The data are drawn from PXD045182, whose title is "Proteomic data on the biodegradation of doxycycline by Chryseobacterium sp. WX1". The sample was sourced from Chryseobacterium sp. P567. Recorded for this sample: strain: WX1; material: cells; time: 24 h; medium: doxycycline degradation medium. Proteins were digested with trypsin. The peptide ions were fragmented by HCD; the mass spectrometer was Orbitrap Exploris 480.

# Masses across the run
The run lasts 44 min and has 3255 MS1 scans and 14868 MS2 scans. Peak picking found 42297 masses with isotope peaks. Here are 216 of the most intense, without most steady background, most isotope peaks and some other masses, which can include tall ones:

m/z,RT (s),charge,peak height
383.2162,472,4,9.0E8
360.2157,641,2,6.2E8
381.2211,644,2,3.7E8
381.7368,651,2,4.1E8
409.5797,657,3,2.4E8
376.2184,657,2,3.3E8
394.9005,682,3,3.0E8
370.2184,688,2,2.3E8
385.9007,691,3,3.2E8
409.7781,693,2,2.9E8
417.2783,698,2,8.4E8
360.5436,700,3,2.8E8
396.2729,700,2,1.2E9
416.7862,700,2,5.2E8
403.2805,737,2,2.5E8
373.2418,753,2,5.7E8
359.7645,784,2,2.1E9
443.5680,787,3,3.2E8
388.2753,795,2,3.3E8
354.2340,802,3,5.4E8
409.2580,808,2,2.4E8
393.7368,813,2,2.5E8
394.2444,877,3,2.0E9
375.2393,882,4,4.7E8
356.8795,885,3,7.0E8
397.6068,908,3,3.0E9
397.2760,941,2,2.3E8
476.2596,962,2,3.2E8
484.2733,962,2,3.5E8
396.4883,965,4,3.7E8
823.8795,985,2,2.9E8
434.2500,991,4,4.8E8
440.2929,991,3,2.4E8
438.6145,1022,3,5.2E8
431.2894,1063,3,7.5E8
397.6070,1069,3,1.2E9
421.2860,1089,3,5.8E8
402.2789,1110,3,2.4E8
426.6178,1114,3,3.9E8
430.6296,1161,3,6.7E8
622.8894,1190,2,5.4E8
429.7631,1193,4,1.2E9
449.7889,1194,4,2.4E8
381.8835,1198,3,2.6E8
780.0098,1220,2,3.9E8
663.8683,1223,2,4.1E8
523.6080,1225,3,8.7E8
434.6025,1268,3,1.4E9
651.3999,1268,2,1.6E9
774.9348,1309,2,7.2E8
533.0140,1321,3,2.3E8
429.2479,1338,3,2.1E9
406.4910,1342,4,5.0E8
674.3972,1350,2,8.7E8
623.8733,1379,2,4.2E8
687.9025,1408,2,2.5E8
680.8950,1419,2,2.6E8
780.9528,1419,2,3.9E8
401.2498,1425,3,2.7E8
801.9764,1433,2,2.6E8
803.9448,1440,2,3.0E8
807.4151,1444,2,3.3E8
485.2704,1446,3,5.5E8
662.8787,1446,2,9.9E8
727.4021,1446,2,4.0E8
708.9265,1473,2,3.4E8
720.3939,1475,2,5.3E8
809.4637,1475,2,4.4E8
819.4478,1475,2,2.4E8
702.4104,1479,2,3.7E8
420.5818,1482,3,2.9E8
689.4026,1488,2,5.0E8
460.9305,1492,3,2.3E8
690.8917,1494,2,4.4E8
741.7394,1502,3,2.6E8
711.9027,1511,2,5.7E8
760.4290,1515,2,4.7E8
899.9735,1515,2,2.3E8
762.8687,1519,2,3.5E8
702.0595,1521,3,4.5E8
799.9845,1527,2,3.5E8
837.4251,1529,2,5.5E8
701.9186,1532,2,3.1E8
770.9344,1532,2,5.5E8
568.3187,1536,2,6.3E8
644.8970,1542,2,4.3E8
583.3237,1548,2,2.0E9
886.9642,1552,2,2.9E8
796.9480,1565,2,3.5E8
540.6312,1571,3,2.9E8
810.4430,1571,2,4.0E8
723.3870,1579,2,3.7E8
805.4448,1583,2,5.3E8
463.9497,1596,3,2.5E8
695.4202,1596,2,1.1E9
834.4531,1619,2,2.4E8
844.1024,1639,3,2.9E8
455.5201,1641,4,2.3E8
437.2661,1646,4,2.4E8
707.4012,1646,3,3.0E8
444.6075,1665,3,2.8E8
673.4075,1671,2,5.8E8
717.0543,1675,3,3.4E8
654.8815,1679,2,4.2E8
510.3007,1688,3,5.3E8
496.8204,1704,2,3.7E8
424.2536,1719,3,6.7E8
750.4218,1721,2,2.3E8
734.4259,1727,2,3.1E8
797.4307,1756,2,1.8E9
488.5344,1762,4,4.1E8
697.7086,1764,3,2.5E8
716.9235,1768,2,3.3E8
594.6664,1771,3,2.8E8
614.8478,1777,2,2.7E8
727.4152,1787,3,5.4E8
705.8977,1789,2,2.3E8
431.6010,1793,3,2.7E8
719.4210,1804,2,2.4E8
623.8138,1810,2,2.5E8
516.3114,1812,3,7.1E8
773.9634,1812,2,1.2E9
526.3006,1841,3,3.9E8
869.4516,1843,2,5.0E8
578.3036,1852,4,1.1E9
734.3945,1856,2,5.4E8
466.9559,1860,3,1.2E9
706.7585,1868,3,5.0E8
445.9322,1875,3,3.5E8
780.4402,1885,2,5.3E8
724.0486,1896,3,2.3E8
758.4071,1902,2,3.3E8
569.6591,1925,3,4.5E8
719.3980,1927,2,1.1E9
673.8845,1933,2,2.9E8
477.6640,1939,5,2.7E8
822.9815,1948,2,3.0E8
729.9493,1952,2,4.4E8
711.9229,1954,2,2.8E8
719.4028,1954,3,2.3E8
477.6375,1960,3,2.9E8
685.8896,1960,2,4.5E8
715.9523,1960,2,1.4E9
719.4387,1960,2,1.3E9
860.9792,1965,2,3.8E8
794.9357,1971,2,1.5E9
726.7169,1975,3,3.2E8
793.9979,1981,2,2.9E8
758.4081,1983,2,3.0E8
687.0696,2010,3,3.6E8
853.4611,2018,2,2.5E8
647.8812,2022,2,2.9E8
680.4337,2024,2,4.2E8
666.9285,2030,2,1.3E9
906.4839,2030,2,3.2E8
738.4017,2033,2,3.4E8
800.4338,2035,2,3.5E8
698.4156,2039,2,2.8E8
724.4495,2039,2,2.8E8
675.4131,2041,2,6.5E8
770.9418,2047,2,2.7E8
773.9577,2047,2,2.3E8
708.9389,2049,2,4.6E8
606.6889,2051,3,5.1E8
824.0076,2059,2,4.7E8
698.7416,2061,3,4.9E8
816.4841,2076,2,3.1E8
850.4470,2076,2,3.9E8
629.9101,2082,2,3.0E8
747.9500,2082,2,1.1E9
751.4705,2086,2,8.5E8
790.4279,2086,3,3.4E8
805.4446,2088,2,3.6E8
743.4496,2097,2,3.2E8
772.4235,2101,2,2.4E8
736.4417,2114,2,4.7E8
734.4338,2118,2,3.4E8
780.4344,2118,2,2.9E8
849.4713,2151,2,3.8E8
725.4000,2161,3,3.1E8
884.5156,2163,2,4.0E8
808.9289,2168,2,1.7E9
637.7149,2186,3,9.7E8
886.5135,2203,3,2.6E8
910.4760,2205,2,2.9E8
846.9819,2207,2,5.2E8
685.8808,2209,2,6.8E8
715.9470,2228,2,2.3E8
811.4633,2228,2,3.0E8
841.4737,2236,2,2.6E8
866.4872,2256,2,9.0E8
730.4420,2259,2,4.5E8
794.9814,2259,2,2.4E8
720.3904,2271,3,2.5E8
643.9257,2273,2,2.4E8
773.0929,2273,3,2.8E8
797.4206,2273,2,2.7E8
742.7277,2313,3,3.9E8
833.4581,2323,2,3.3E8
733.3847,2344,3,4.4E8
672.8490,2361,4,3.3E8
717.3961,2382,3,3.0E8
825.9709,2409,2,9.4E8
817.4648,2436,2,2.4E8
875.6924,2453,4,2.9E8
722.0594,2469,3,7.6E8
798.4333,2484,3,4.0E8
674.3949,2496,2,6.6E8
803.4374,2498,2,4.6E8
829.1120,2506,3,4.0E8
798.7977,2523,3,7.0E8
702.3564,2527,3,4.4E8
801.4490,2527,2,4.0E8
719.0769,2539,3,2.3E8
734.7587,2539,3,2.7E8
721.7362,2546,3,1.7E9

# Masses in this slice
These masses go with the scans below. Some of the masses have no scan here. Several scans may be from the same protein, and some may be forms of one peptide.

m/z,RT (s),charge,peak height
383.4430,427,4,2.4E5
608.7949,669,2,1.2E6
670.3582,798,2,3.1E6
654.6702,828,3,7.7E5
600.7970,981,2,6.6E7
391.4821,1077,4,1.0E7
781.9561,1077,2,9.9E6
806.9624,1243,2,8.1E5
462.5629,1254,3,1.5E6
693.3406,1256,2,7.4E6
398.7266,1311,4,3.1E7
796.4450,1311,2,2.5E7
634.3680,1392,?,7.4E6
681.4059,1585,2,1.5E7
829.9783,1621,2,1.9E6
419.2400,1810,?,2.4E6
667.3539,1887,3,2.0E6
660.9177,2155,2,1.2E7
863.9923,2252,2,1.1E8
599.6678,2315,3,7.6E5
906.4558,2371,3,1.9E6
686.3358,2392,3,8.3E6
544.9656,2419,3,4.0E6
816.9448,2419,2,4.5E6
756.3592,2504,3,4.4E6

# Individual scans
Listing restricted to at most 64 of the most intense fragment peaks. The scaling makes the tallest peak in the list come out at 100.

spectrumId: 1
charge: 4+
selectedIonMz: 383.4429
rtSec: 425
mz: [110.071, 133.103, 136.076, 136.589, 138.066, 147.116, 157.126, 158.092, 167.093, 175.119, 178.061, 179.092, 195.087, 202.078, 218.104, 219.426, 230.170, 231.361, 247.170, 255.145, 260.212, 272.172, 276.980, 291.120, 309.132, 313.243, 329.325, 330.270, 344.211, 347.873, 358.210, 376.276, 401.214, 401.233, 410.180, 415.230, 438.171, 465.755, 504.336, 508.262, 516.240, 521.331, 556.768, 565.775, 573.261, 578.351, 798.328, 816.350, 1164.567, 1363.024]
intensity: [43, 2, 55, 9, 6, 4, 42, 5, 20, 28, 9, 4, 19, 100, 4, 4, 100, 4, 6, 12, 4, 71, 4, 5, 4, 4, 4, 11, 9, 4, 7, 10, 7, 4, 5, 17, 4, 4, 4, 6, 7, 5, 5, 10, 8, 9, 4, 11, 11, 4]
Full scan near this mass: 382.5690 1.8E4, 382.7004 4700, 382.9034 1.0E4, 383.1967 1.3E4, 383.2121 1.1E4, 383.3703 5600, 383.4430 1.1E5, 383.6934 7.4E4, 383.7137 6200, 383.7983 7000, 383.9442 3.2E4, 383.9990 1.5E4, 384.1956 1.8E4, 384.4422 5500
Likeliest peptide: K(tmt)YGHNEGDEPR
Est. probability: 90%
Close rivals: (tmt)-KYGHNEGDEPR - 10%
Positional isomers that this scan does not fully resolve.
Source protein: oxoglutarate dehydrogenase (succinyl-transferring) (EU348_07545, A0A411DKZ5, Chryseobacterium indologenes)
Annotated peaks, assuming the first:
ion	m/z
y1	175.12
y2	272.17
y2(2+)	136.59
y3	401.21
y4	516.24
y5	573.26
y7	816.35
b2	521.33
b3	578.35
b4(2+)	358.21
b5(2+)	415.23
b7(2+)	508.26
b8(2+)	565.78
y1-17	158.09
y2-17	255.15
b8-18(2+)	556.77
a1	330.27
GH-28 internal	167.09
GH internal	195.09
GHN internal	309.13
GHNE internal	438.17
imm. H	110.07
imm. Y	136.08
intact tag	230.17

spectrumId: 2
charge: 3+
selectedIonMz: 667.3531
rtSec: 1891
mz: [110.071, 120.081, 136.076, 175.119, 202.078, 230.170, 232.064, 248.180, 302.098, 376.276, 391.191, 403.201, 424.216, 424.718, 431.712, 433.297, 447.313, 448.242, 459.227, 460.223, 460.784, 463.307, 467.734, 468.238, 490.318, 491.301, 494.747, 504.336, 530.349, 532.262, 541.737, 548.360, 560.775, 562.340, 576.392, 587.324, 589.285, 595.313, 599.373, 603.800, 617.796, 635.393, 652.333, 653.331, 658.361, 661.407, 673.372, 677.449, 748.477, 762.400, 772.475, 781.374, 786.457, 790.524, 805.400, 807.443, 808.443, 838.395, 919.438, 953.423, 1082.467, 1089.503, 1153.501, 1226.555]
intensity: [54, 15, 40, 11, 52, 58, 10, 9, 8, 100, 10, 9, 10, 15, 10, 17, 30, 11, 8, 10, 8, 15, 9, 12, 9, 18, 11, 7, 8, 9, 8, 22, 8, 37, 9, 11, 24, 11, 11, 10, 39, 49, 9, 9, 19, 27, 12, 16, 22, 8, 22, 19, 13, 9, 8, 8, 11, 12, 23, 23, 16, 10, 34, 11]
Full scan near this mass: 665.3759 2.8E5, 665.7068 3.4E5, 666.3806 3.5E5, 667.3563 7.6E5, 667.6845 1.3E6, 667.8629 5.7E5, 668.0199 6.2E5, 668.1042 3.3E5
Likeliest peptide: (tmt)-AM(ox)FGEGDEAVLSTAK(tmt)
Est. probability: 99%
Source protein: NADH dehydrogenase (AOB46_18510, A0A0N0IUM5, Chryseobacterium indologenes)
Annotated peaks:
ion	m/z
y1	376.28
y2	447.31
y3	548.36
y4	635.39
y5	748.48
b2	448.24
b3	595.31
b4	652.33
b5	781.37
b6	838.40
b7	953.42
b8	1082.47
b9	1153.50
y3-18	530.35
b9-64	1089.50
EGD internal	302.10
imm. F	120.08
intact tag	230.17

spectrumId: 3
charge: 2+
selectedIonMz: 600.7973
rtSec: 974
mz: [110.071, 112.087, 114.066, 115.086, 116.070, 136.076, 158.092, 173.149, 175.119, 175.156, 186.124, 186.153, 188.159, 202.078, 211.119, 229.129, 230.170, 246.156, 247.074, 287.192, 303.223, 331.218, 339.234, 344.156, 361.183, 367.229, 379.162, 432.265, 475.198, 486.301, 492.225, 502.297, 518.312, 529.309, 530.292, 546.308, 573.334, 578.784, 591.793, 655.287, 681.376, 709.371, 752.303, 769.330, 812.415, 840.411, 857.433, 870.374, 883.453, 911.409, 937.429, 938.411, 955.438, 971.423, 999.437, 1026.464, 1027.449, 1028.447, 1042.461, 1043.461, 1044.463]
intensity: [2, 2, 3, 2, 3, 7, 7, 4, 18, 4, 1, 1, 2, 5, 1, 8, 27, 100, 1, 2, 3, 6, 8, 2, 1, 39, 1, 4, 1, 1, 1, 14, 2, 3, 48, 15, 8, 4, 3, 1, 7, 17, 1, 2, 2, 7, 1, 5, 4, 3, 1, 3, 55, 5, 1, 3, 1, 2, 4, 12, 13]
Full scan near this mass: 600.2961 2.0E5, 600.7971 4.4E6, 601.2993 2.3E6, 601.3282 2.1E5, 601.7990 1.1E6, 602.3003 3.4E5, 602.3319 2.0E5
Likeliest peptide: (tmt)-TTNYMDAR
Est. probability: 99%
Source protein: oxoglutarate dehydrogenase (succinyl-transferring) (EU348_07545, A0A411DKZ5, Chryseobacterium indologenes)
Annotated peaks:
ion	m/z
y1	175.12
y2	246.16
y3	361.18
y4	492.23
y5	655.29
y6	769.33
y7	870.37
b1	331.22
b2	432.27
b3	546.31
b4	709.37
b5	840.41
b6	955.44
y1-17	158.09
y2-17	229.13
y3-17	344.16
y4-17	475.20
y6-17	752.30
b6-18	937.43
b6-17	938.41
a1	303.22
a3	518.31
a4	681.38
a5	812.42
precursor-18(2+)	591.79
MD internal	247.07
TNY internal	379.16
imm. R-17	112.09
imm. Y	136.08
intact tag	230.17

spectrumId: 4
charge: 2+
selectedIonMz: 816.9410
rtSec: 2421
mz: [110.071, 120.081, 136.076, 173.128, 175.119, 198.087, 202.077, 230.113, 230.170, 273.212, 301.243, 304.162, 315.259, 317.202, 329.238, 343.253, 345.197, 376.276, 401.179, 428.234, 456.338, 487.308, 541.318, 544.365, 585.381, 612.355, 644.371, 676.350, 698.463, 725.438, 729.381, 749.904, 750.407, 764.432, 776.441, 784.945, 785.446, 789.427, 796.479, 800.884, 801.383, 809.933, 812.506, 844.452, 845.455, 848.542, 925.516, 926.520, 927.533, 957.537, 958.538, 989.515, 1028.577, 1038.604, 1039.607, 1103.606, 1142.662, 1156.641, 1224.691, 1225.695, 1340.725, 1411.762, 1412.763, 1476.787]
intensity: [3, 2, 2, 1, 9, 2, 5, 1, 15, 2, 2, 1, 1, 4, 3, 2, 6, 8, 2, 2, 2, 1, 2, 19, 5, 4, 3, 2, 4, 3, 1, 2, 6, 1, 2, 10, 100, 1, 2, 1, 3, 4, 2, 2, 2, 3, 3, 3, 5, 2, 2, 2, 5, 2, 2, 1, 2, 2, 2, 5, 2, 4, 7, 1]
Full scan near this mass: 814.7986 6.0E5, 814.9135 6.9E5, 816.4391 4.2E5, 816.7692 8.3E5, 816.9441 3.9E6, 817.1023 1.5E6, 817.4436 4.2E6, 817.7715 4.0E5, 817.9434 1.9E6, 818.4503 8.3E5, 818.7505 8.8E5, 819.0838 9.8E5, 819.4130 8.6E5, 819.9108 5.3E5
Likeliest peptide: (tmt)-DM(ox)LAIAELINER
Est. probability: 90%
Source protein: Histidine ammonia-lyase (hutH, A0AAJ1VLR7, Chryseobacterium gambrini)
Annotated peaks:
ion	m/z
y1	175.12
y2	304.16
y5	644.37
y7	844.45
y8	957.54
y9	1028.58
b1	345.20
b4	676.35
b7	989.52
y3-17	401.18
y11-64	1224.69
b2-64	428.23
b3-64	541.32
b4-64	612.36
b5-64	725.44
b6-64	796.48
b7-64	925.52
b8-64	1038.60
a1	317.20
precursor-64(2+)	784.95
intact tag	230.17
b7-64 13C	926.52
y8 13C	958.54

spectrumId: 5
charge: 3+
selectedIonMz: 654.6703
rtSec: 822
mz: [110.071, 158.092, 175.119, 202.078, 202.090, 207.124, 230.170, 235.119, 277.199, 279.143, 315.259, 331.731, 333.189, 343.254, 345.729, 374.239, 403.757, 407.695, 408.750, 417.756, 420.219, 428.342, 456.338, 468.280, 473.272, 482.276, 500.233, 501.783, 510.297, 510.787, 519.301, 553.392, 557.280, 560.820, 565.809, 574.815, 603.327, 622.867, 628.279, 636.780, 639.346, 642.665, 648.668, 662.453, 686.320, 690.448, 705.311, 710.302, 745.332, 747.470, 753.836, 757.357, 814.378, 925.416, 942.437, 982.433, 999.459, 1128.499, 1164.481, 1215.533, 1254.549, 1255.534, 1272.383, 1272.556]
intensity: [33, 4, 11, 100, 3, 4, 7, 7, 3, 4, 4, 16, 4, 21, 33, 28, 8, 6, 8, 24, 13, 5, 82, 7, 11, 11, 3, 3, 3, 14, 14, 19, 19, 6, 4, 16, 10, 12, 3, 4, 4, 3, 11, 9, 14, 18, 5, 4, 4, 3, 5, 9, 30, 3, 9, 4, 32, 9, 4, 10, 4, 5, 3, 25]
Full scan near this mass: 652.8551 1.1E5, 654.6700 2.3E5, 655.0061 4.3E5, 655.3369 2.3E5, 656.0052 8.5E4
Likeliest peptide: (tmt)-LLPHGSEGQGAEHSSAR
Est. probability: 99%
Source protein: oxoglutarate dehydrogenase (succinyl-transferring) (EU348_07545, A0A411DKZ5, Chryseobacterium indologenes)
Annotated peaks:
ion	m/z
y1	175.12
y3	333.19
y4	420.22
y5	557.28
y5(2+)	279.14
y6	686.32
y7	757.36
y8	814.38
y8(2+)	407.70
y9	942.44
y10	999.46
y10(2+)	500.23
y11	1128.50
y12	1215.53
y13	1272.56
y13(2+)	636.78
y14(2+)	705.31
y15(2+)	753.84
b1	343.25
b2	456.34
b3	553.39
b4	690.45
b4(2+)	345.73
b5	747.47
b5(2+)	374.24
b6(2+)	417.76
b7(2+)	482.28
b8(2+)	510.79
b9(2+)	574.82
b10(2+)	603.33
y1-17	158.09
y9-17	925.42
y10-17	982.43
y13-18	1254.55
y13-17	1255.53
b6-18(2+)	408.75
b7-18(2+)	473.27
b8-18(2+)	501.78
b9-18(2+)	565.81
a1	315.26
a2	428.34
a4	662.45
precursor-18(3+)	648.67
PH-28 internal	207.12
PH internal	235.12
imm. H	110.07
intact tag	230.17

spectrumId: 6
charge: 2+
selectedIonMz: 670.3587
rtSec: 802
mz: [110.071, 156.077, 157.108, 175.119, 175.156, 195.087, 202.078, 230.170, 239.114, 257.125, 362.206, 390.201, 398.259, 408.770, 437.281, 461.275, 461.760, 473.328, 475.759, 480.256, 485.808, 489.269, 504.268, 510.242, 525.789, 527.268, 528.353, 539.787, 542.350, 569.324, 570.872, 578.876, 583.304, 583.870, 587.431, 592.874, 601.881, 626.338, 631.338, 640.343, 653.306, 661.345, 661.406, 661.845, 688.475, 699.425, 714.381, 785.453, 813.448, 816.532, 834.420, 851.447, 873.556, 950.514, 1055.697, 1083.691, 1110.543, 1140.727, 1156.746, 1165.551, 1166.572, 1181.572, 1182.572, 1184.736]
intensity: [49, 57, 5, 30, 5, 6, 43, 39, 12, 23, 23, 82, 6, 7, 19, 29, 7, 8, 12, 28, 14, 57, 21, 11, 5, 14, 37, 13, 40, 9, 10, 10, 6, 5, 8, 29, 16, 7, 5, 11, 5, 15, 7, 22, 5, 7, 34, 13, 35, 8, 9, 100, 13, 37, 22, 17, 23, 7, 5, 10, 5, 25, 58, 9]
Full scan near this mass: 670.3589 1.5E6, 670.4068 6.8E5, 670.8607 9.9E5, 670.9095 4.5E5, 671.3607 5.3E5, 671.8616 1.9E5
Likeliest peptide: (tmt)-C(cam)VPQVHGASR
Est. probability: 99%
Source protein: Histidine ammonia-lyase (hutH, A0AAJ1VLR7, Chryseobacterium gambrini)
Annotated peaks:
ion	m/z
y1	175.12
y5	527.27
y6	626.34
y8	851.45
b1	390.20
b2	489.27
b4	714.38
b5	813.45
b6	950.51
b6(2+)	475.76
b7(2+)	504.27
b8(2+)	539.79
b9(2+)	583.30
y1-18	157.11
y5-17	510.24
y8-17	834.42
a1	362.21
a2	461.28
a5	785.45
precursor-17(2+)	661.85
HG internal	195.09
imm. H	110.07
intact tag	230.17

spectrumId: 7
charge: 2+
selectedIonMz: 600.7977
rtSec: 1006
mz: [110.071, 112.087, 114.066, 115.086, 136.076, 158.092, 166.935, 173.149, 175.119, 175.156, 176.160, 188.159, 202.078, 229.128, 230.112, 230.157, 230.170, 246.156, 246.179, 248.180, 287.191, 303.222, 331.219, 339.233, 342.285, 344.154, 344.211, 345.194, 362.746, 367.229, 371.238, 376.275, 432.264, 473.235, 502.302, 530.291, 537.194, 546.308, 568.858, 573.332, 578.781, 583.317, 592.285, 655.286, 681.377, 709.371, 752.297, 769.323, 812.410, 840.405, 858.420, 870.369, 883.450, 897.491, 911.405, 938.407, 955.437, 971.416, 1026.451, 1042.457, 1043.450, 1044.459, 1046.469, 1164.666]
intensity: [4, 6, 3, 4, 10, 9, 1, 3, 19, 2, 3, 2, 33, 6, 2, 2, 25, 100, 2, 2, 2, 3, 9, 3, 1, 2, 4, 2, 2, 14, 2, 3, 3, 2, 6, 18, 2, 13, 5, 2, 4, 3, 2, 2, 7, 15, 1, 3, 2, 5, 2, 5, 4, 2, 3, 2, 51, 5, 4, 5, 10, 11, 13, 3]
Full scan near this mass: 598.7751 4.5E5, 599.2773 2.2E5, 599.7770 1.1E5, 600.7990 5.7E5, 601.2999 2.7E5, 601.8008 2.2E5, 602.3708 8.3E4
The same precursor as scan 3. The peaks in common include scan 3's b4, b5, b6, y1, y2, y5, y6 and y7.
Likeliest peptide: (tmt)-TTNYMDAR
Est. probability: 99%
Source protein: oxoglutarate dehydrogenase (succinyl-transferring) (EU348_07545, A0A411DKZ5, Chryseobacterium indologenes)
Annotated peaks:
ion	m/z
y1	175.12
y2	246.16
y5	655.29
y6	769.32
y7	870.37
b1	331.22
b2	432.26
b3	546.31
b4	709.37
b5	840.41
b6	955.44
y1-17	158.09
y2-17	229.13
y3-17	344.15
y6-17	752.30
b6-17	938.41
a1	303.22
a4	681.38
precursor-17(2+)	592.29
imm. R-17	112.09
imm. Y	136.08
intact tag	230.17

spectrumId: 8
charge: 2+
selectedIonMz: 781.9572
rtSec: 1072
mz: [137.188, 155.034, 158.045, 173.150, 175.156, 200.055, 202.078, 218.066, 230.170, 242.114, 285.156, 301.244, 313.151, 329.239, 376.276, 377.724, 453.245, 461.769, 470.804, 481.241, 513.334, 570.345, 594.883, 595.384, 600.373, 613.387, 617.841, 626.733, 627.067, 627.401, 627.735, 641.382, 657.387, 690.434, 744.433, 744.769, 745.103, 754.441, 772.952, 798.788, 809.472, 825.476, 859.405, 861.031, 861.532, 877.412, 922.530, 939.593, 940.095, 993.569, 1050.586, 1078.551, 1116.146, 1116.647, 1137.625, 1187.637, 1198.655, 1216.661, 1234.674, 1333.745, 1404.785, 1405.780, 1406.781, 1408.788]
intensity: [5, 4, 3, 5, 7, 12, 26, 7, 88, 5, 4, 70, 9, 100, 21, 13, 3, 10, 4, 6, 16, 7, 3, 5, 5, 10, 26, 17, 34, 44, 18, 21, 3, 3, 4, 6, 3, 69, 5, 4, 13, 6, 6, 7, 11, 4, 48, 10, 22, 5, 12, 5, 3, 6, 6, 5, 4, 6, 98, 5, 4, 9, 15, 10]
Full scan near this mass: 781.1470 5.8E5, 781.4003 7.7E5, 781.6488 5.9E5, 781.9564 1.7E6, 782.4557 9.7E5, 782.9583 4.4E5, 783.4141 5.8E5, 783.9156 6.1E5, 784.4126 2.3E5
Likeliest peptide: (tmt)-VPSGAPAPGSHK(tmt)
Est. probability: 99%
Source protein: oxoglutarate dehydrogenase (succinyl-transferring) (EU348_07545, A0A411DKZ5, Chryseobacterium indologenes)
Annotated peaks:
ion	m/z
y1	376.28
y3	600.37
y4	657.39
y5	754.44
y6	825.48
y7	922.53
y7(2+)	461.77
y8	993.57
y10	1137.63
y11	1234.67
y11(2+)	617.84
b1	329.24
b4	570.35
b5	641.38
b7	809.47
b10	1050.59
b11	1187.64
y11-18	1216.66
a1	301.24
a5	613.39
precursor-18(2+)	772.95
PSG internal	242.11
PSGA internal	313.15
PSGAPA internal	481.24
intact tag	230.17

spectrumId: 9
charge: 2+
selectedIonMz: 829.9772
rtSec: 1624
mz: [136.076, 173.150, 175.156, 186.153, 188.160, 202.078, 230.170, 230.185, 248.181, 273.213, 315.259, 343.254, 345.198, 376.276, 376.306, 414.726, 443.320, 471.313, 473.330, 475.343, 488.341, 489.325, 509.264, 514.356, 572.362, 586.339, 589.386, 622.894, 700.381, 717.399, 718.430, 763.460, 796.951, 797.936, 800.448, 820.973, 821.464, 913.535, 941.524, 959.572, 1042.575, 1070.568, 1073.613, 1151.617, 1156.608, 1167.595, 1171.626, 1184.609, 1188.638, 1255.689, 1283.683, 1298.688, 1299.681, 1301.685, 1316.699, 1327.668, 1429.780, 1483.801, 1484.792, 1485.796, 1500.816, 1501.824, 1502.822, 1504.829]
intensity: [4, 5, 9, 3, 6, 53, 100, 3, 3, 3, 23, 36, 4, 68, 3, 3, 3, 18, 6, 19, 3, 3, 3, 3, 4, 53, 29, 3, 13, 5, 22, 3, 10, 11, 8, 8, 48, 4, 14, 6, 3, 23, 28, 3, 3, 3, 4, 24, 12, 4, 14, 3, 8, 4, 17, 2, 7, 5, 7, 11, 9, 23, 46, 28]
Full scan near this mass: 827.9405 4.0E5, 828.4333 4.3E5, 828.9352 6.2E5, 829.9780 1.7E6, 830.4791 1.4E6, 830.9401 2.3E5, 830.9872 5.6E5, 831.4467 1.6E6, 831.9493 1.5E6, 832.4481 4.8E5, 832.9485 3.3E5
Likeliest peptide: (tmt)-IQDNQLENVK(tmt)
Est. probability: 99%
Source protein: Glucokinase (EU348_16205, A0A411DQJ4, Chryseobacterium indologenes)
Annotated peaks:
ion	m/z
y1	376.28
y2	475.34
y3	589.39
y4	718.43
y6	959.57
y7	1073.61
y8	1188.64
y9	1316.70
b1	343.25
b2	471.31
b3	586.34
b4	700.38
b6	941.52
b7	1070.57
b8	1184.61
b9	1283.68
y3-17	572.36
y9-18	1298.69
y9-17	1299.68
a1	315.26
a2	443.32
a6	913.54
a7	1042.58
a8	1156.61
a9	1255.69
precursor-18(2+)	820.97
precursor-17(2+)	821.46
intact tag	230.17

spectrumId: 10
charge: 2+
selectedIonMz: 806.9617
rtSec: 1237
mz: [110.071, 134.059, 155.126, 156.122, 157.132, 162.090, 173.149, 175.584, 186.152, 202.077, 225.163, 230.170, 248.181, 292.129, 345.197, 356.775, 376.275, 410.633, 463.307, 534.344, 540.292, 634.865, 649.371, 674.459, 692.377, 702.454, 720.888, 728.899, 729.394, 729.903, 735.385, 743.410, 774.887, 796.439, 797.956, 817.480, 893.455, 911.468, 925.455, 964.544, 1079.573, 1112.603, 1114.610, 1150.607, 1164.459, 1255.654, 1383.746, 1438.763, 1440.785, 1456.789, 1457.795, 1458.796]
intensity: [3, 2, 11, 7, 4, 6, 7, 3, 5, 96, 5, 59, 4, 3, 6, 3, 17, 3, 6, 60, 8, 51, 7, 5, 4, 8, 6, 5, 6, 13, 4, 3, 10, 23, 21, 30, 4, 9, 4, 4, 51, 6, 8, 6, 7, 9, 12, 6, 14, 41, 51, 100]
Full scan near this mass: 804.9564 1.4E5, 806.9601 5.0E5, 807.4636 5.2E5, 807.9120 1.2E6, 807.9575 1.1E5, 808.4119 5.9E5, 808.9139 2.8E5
Likeliest peptide: (tmt)-DK(tmt)DFDASK(tmt)
Est. probability: 99%
Source protein: oxoglutarate dehydrogenase (succinyl-transferring) (EU348_07545, A0A411DKZ5, Chryseobacterium indologenes)
Annotated peaks:
ion	m/z
y1	376.28
y2	463.31
y3	534.34
y4	649.37
y5	796.44
y6	911.47
y7(2+)	634.87
b1	345.20
b2	702.45
b3	817.48
b4	964.54
b5	1079.57
b5(2+)	540.29
b6	1150.61
y6-18	893.46
a2	674.46
precursor-18(2+)	797.96
K(tmt)DFD internal	735.39
intact tag	230.17

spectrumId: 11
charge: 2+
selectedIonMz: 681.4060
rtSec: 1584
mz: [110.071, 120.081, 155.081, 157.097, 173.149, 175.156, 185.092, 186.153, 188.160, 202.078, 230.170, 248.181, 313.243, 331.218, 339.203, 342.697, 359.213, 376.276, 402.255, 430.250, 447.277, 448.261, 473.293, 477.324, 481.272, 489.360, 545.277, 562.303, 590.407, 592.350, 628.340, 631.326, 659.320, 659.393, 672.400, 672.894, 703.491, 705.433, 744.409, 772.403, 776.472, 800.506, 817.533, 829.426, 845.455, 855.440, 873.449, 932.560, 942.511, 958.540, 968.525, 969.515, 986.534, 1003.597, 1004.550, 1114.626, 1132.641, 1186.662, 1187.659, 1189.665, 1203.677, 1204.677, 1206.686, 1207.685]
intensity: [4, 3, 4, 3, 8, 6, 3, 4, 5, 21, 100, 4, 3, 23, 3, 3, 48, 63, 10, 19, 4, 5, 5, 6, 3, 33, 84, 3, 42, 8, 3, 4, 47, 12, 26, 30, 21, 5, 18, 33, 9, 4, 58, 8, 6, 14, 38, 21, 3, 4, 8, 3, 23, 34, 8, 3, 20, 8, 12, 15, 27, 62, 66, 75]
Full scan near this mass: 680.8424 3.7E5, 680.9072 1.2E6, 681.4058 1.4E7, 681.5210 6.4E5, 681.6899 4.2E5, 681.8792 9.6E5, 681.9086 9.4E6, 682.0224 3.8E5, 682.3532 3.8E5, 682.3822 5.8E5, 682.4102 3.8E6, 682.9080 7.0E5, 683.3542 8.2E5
Likeliest peptide: (tmt)-EAN(deam)NLTLK(tmt)
Est. probability: 99%
Source protein: Glucokinase (EU348_16205, A0A411DQJ4, Chryseobacterium indologenes)
Annotated peaks:
ion	m/z
y1	376.28
y2	489.36
y3	590.41
y4	703.49
y5	817.53
y6	932.56
y7	1003.60
b1	359.21
b2	430.25
b3	545.28
b4	659.32
b5	772.40
b6	873.45
b7	986.53
y5-17	800.51
b6-18	855.44
b7-18	968.53
b7-17	969.52
a1	331.22
a2	402.26
a4	631.33
a5	744.41
a6	845.46
a7	958.54
precursor-18(2+)	672.40
precursor-17(2+)	672.89
intact tag	230.17

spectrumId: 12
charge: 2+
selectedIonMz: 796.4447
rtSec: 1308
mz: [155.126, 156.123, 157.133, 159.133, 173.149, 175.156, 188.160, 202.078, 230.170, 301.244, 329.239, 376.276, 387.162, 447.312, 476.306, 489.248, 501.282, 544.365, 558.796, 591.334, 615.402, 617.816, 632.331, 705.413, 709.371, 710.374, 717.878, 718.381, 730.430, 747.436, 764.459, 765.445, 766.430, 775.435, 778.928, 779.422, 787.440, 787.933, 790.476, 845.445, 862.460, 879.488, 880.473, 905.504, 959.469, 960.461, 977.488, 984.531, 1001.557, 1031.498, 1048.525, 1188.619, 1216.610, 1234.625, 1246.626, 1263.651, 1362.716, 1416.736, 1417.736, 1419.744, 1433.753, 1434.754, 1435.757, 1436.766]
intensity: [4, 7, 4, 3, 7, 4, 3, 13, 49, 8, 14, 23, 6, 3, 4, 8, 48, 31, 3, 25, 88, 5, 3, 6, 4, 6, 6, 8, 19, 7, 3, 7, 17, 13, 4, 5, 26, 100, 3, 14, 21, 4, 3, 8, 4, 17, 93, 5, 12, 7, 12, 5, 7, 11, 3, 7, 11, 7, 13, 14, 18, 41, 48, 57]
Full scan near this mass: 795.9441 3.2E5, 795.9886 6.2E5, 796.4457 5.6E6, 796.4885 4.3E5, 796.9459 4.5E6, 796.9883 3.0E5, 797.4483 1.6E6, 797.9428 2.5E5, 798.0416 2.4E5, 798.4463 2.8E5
Likeliest peptide: (tmt)-VFDRDDAPAK(tmt)
Est. probability: 99%
Source protein: oxoglutarate dehydrogenase (succinyl-transferring) (EU348_07545, A0A411DKZ5, Chryseobacterium indologenes)
Annotated peaks:
ion	m/z
y1	376.28
y2	447.31
y3	544.37
y4	615.40
y5	730.43
y7	1001.56
y7(2+)	501.28
y8(2+)	558.80
y9	1263.65
y9(2+)	632.33
b1	329.24
b2	476.31
b3	591.33
b4	747.44
b5	862.46
b6	977.49
b6(2+)	489.25
b7	1048.53
b9	1216.61
y7-17	984.53
y9-17	1246.63
b6-17	960.46
b7-17	1031.50
a1	301.24
a9	1188.62
precursor-18(2+)	787.44
precursor-17(2+)	787.93
DRD internal	387.16
intact tag	230.17

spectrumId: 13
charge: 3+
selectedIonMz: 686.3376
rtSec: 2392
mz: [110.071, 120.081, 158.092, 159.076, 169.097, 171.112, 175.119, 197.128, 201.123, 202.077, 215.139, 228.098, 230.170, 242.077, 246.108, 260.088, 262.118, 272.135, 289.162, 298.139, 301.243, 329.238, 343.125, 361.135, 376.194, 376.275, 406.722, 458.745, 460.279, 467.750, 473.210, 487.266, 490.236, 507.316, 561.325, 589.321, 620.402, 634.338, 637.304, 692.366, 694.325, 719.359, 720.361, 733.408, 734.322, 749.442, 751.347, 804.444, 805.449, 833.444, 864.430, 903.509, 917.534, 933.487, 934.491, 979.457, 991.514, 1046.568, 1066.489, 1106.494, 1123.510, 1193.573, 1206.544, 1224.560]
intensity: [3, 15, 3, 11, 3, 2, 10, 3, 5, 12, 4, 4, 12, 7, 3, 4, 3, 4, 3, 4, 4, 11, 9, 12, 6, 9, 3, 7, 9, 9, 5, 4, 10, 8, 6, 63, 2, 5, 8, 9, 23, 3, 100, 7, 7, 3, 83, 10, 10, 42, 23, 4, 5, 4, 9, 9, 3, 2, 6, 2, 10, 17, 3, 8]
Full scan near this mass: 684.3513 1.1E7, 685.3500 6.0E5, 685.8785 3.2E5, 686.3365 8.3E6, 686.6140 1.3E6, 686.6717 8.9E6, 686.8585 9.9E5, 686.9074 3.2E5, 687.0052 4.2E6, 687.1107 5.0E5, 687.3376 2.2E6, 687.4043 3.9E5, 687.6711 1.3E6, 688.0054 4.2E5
Likeliest peptide: (tmt)-VMEM(ox)ITGADLGGFNSNR
Est. probability: 85%
Annotated peaks:
ion	m/z
y1	175.12
y2	289.16
y3	376.19
y4	490.24
y5	637.30
y6	694.33
y7	751.35
y8	864.43
y9	979.46
b1	329.24
b2	460.28
b3	589.32
b9	1193.57
y1-17	158.09
y2-17	272.14
y4-17	473.21
y7-17	734.32
a1	301.24
a3	561.33
TG internal	159.08
LG internal	171.11
IT-18 internal	197.13
IT internal	215.14
FN internal	262.12
imm. F	120.08
intact tag	230.17

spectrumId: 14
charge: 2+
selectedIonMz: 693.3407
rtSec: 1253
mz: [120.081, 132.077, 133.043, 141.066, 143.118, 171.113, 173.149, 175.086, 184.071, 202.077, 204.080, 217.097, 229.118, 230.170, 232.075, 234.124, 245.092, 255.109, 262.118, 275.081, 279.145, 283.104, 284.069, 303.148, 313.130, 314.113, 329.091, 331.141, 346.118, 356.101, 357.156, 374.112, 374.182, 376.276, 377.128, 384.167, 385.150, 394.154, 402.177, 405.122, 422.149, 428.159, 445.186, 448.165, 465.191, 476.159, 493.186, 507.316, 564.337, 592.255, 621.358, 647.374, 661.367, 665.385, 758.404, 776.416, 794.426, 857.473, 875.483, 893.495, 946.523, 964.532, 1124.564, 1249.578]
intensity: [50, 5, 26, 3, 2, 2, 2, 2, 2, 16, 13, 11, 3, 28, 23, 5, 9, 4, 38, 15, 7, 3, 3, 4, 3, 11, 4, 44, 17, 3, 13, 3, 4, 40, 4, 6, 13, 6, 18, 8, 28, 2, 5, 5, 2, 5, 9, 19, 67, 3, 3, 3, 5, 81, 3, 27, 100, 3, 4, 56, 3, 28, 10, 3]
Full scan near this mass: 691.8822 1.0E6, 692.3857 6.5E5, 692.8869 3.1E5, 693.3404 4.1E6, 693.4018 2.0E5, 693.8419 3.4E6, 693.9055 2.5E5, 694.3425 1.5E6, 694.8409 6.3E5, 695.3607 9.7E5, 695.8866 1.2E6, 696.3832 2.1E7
Likeliest peptide: FNC(cam)AVETGMK(tmt)
Est. probability: 99%
Source protein: oxoglutarate dehydrogenase (succinyl-transferring) (EU348_07545, A0A411DKZ5, Chryseobacterium indologenes)
Annotated peaks:
ion	m/z
y1	376.28
y2	507.32
y3	564.34
y4	665.39
y5	794.43
y6	893.50
y7	964.53
y8	1124.56
b2	262.12
b3	422.15
b4	493.19
b5	592.26
y4-18	647.37
y5-18	776.42
y6-18	875.48
y7-18	946.52
b2-17	245.09
b3-17	405.12
b4-17	476.16
a2	234.12
a3	394.15
a4	465.19
AV-28 internal	143.12
AV internal	171.11
C(cam)A-28 internal	204.08
VE internal	229.12
C(cam)A internal	232.08
NC(cam) internal	275.08
C(cam)AV internal	331.14
NC(cam)A internal	346.12
NC(cam)AV internal	445.19
imm. F	120.08
imm. C(cam)	133.04
intact tag	230.17

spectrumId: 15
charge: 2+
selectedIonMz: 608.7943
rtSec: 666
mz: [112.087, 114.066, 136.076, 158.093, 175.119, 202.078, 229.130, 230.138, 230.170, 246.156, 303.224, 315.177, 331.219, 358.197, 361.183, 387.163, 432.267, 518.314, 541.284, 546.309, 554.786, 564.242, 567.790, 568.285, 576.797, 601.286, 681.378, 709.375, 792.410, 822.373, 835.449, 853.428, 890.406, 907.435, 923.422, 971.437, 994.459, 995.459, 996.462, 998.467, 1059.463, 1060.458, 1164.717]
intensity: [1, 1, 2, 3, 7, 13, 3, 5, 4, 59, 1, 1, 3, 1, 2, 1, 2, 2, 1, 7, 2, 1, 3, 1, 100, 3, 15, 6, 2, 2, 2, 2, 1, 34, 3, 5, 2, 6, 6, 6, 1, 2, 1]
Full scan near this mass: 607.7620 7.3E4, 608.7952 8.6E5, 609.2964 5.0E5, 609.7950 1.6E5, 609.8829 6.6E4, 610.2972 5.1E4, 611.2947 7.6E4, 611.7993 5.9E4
Compared with scan 7, this peptide measures about 15.99 Da heavier. Recurring here: scan 7's b1, b2, b3, b4, y1 and y2. Shifted by that mass: that scan's b6 to 971.44.
Likeliest peptide: (tmt)-TTNYM(ox)DAR
Est. probability: 99%
Source protein: oxoglutarate dehydrogenase (succinyl-transferring) (EU348_07545, A0A411DKZ5, Chryseobacterium indologenes)
Annotated peaks:
ion	m/z
y1	175.12
y2	246.16
y3	361.18
b1	331.22
b2	432.27
b3	546.31
b4	709.38
b6	971.44
y1-17	158.09
y2-17	229.13
y7-64	822.37
b5-64	792.41
b6-64	907.44
a1	303.22
a3	518.31
a4	681.38
precursor-64(2+)	576.80
imm. R-17	112.09
imm. Y	136.08
intact tag	230.17

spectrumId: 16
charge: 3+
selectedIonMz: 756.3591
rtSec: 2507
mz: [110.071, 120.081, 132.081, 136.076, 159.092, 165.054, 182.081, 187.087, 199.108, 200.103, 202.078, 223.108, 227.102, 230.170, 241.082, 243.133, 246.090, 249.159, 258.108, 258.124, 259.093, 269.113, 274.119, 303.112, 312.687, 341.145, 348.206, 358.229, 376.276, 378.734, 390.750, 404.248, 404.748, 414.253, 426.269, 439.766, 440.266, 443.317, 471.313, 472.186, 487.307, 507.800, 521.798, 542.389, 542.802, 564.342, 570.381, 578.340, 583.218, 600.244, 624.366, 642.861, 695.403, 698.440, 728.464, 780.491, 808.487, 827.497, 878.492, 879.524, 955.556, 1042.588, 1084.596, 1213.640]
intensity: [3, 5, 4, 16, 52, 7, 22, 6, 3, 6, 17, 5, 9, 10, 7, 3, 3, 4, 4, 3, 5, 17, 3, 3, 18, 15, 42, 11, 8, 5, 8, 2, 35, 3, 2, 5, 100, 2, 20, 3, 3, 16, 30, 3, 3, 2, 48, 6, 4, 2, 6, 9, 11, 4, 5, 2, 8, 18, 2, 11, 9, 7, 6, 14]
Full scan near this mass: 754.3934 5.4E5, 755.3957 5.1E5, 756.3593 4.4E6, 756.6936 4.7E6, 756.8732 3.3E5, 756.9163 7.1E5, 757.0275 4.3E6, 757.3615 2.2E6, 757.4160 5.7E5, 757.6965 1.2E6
Likeliest peptide: (tmt)-QLVWAQEEPENMGAWSY
Est. probability: 99%
Source protein: oxoglutarate dehydrogenase (succinyl-transferring) (EU348_07545, A0A411DKZ5, Chryseobacterium indologenes)
Annotated peaks:
ion	m/z
y1	182.08
y2	269.11
b1	358.23
b2	471.31
b3	570.38
b5	827.50
b6	955.56
b7	1084.60
b8	1213.64
a2	443.32
a3	542.39
NMG internal	303.11
PEN internal	341.15
PENM internal	472.19
PENMGA internal	600.24
imm. Y	136.08
imm. W	159.09
intact tag	230.17

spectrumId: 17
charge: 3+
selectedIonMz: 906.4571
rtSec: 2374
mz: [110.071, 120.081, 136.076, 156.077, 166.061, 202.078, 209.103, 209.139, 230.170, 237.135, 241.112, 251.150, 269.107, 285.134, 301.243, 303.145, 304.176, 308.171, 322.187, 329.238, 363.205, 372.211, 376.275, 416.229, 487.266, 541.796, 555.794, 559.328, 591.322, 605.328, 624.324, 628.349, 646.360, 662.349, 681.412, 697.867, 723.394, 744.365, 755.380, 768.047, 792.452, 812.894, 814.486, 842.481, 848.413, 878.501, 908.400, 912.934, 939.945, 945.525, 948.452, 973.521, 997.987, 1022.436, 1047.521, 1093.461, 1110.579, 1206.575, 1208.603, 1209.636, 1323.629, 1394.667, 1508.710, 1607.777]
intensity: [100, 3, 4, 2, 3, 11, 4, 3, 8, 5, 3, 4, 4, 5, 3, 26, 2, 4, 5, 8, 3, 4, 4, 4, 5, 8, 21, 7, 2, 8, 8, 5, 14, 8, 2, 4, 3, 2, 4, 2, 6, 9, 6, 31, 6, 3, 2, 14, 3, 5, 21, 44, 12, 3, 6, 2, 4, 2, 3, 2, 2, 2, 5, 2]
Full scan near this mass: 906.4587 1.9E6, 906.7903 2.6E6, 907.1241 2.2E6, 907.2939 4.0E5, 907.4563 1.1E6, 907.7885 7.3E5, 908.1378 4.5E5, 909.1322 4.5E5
Likeliest peptide: (tmt)-VTESPVMHVNADDAEAVVHAIHF
Est. probability: 99%
Source protein: oxoglutarate dehydrogenase (succinyl-transferring) (EU348_07545, A0A411DKZ5, Chryseobacterium indologenes)
Annotated peaks:
ion	m/z
y2	303.15
y3	416.23
y4	487.27
y5	624.32
y6	723.39
y11	1208.60
y12	1323.63
y13	1394.67
y14	1508.71
y15	1607.78
b1	329.24
b3	559.33
b4	646.36
b6	842.48
b7	973.52
b8	1110.58
b8(2+)	555.79
b9(2+)	605.33
b10(2+)	662.35
b11(2+)	697.87
b12(2+)	755.38
b13(2+)	812.89
b14(2+)	848.41
b15(2+)	912.93
b16(2+)	948.45
b17(2+)	997.99
b18(2+)	1047.52
y2-18	285.13
b4-18	628.35
b16-17(2+)	939.95
a1	301.24
a6	814.49
a7	945.53
HA internal	209.10
HV-28 internal	209.14
HV internal	237.14
MH-28 internal	241.11
IH internal	251.15
MH internal	269.11
VHA internal	308.17
HAI internal	322.19
imm. H	110.07
imm. F	120.08
intact tag	230.17

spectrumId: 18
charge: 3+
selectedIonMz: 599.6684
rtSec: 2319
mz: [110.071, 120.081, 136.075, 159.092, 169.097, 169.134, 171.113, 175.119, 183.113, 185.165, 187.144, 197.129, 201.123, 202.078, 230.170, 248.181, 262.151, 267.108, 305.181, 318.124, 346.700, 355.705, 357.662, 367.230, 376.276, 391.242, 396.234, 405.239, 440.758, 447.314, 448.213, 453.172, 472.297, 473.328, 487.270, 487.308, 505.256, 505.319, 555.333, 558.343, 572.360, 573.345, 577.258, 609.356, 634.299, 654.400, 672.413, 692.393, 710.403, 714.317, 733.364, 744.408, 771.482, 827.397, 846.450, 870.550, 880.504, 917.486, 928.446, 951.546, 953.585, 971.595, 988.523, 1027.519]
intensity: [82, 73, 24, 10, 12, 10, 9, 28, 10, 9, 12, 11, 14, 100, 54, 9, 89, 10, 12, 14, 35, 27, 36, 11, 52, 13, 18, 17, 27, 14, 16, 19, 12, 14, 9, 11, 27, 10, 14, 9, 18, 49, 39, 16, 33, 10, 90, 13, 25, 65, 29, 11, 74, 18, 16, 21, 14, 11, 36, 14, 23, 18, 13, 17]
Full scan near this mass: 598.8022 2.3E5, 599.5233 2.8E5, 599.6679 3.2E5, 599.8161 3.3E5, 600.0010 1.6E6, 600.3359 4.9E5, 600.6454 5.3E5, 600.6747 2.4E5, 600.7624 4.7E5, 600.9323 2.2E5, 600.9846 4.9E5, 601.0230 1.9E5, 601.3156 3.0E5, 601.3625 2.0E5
Likeliest peptide: (tmt)-HLETVAALVEGIC(cam)R
Est. probability: 99%
Source protein: oxoglutarate dehydrogenase (succinyl-transferring) (EU348_07545, A0A411DKZ5, Chryseobacterium indologenes)
Annotated peaks:
ion	m/z
y1	175.12
y4	505.26
y5	634.30
y6	733.36
y7	846.45
y8	917.49
y9	988.52
b1	367.23
b3	609.36
b3(2+)	305.18
b4	710.40
b4(2+)	355.71
b5(2+)	405.24
b6	880.50
b6(2+)	440.76
b7	951.55
y2-17	318.12
b4-18	692.39
b4-18(2+)	346.70
b5-18(2+)	396.23
b9-18(2+)	573.35
imm. H	110.07
intact tag	230.17

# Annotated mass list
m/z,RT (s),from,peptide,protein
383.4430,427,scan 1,K(tmt)YGHNEGDEPR (site uncertain),oxoglutarate dehydrogenase (succinyl-transferring) (A0A411DKZ5)
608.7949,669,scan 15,(tmt)-TTNYM(ox)DAR,oxoglutarate dehydrogenase (succinyl-transferring) (A0A411DKZ5)
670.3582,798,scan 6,(tmt)-C(cam)VPQVHGASR,hutH
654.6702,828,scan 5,(tmt)-LLPHGSEGQGAEHSSAR,oxoglutarate dehydrogenase (succinyl-transferring) (A0A411DKZ5)
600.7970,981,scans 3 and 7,(tmt)-TTNYMDAR,oxoglutarate dehydrogenase (succinyl-transferring) (A0A411DKZ5)
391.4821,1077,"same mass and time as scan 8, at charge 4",(tmt)-VPSGAPAPGSHK(tmt),oxoglutarate dehydrogenase (succinyl-transferring) (A0A411DKZ5)
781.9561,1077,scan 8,(tmt)-VPSGAPAPGSHK(tmt),oxoglutarate dehydrogenase (succinyl-transferring) (A0A411DKZ5)
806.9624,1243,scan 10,(tmt)-DK(tmt)DFDASK(tmt),oxoglutarate dehydrogenase (succinyl-transferring) (A0A411DKZ5)
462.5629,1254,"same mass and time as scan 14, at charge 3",FNC(cam)AVETGMK(tmt),oxoglutarate dehydrogenase (succinyl-transferring) (A0A411DKZ5)
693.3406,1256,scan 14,FNC(cam)AVETGMK(tmt),oxoglutarate dehydrogenase (succinyl-transferring) (A0A411DKZ5)
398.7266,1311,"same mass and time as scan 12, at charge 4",(tmt)-VFDRDDAPAK(tmt),oxoglutarate dehydrogenase (succinyl-transferring) (A0A411DKZ5)
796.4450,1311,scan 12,(tmt)-VFDRDDAPAK(tmt),oxoglutarate dehydrogenase (succinyl-transferring) (A0A411DKZ5)
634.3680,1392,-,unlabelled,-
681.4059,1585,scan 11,(tmt)-EAN(deam)NLTLK(tmt),Glucokinase (A0A411DQJ4)
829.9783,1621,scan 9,(tmt)-IQDNQLENVK(tmt),Glucokinase (A0A411DQJ4)
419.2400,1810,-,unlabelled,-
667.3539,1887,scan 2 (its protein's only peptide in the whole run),(tmt)-AM(ox)FGEGDEAVLSTAK(tmt),NADH dehydrogenase (A0A0N0IUM5) (rests on one peptide)
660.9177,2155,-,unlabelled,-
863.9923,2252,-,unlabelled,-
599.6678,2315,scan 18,(tmt)-HLETVAALVEGIC(cam)R,oxoglutarate dehydrogenase (succinyl-transferring) (A0A411DKZ5)
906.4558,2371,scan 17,(tmt)-VTESPVMHVNADDAEAVVHAIHF,oxoglutarate dehydrogenase (succinyl-transferring) (A0A411DKZ5)
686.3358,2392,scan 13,(tmt)-VMEM(ox)ITGADLGGFNSNR,-
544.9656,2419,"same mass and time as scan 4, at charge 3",(tmt)-DM(ox)LAIAELINER,hutH
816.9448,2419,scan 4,(tmt)-DM(ox)LAIAELINER,hutH
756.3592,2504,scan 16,(tmt)-QLVWAQEEPENMGAWSY,oxoglutarate dehydrogenase (succinyl-transferring) (A0A411DKZ5)

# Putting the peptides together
- Scans 1, 3, 5, 7, 8, 10, 12, 14, 15, 16, 17 and 18: 10 peptides of oxoglutarate dehydrogenase (succinyl-transferring) (EU348_07545, A0A411DKZ5, Chryseobacterium indologenes). These scans cover residues 135-144, 322-335, 394-401, 412-434, 455-465, 512-519, 718-734, 868-884, 900-911 and 924-933 of its 938 residues.
- Scans 4 and 6: 2 peptides of Histidine ammonia-lyase (hutH, A0AAJ1VLR7, Chryseobacterium gambrini). These scans cover residues 281-290 and 479-490 of its 495 residues.
- Scans 9 and 11: 2 peptides of Glucokinase (EU348_16205, A0A411DQJ4, Chryseobacterium indologenes). These scans cover residues 70-79 and 275-282 of its 349 residues.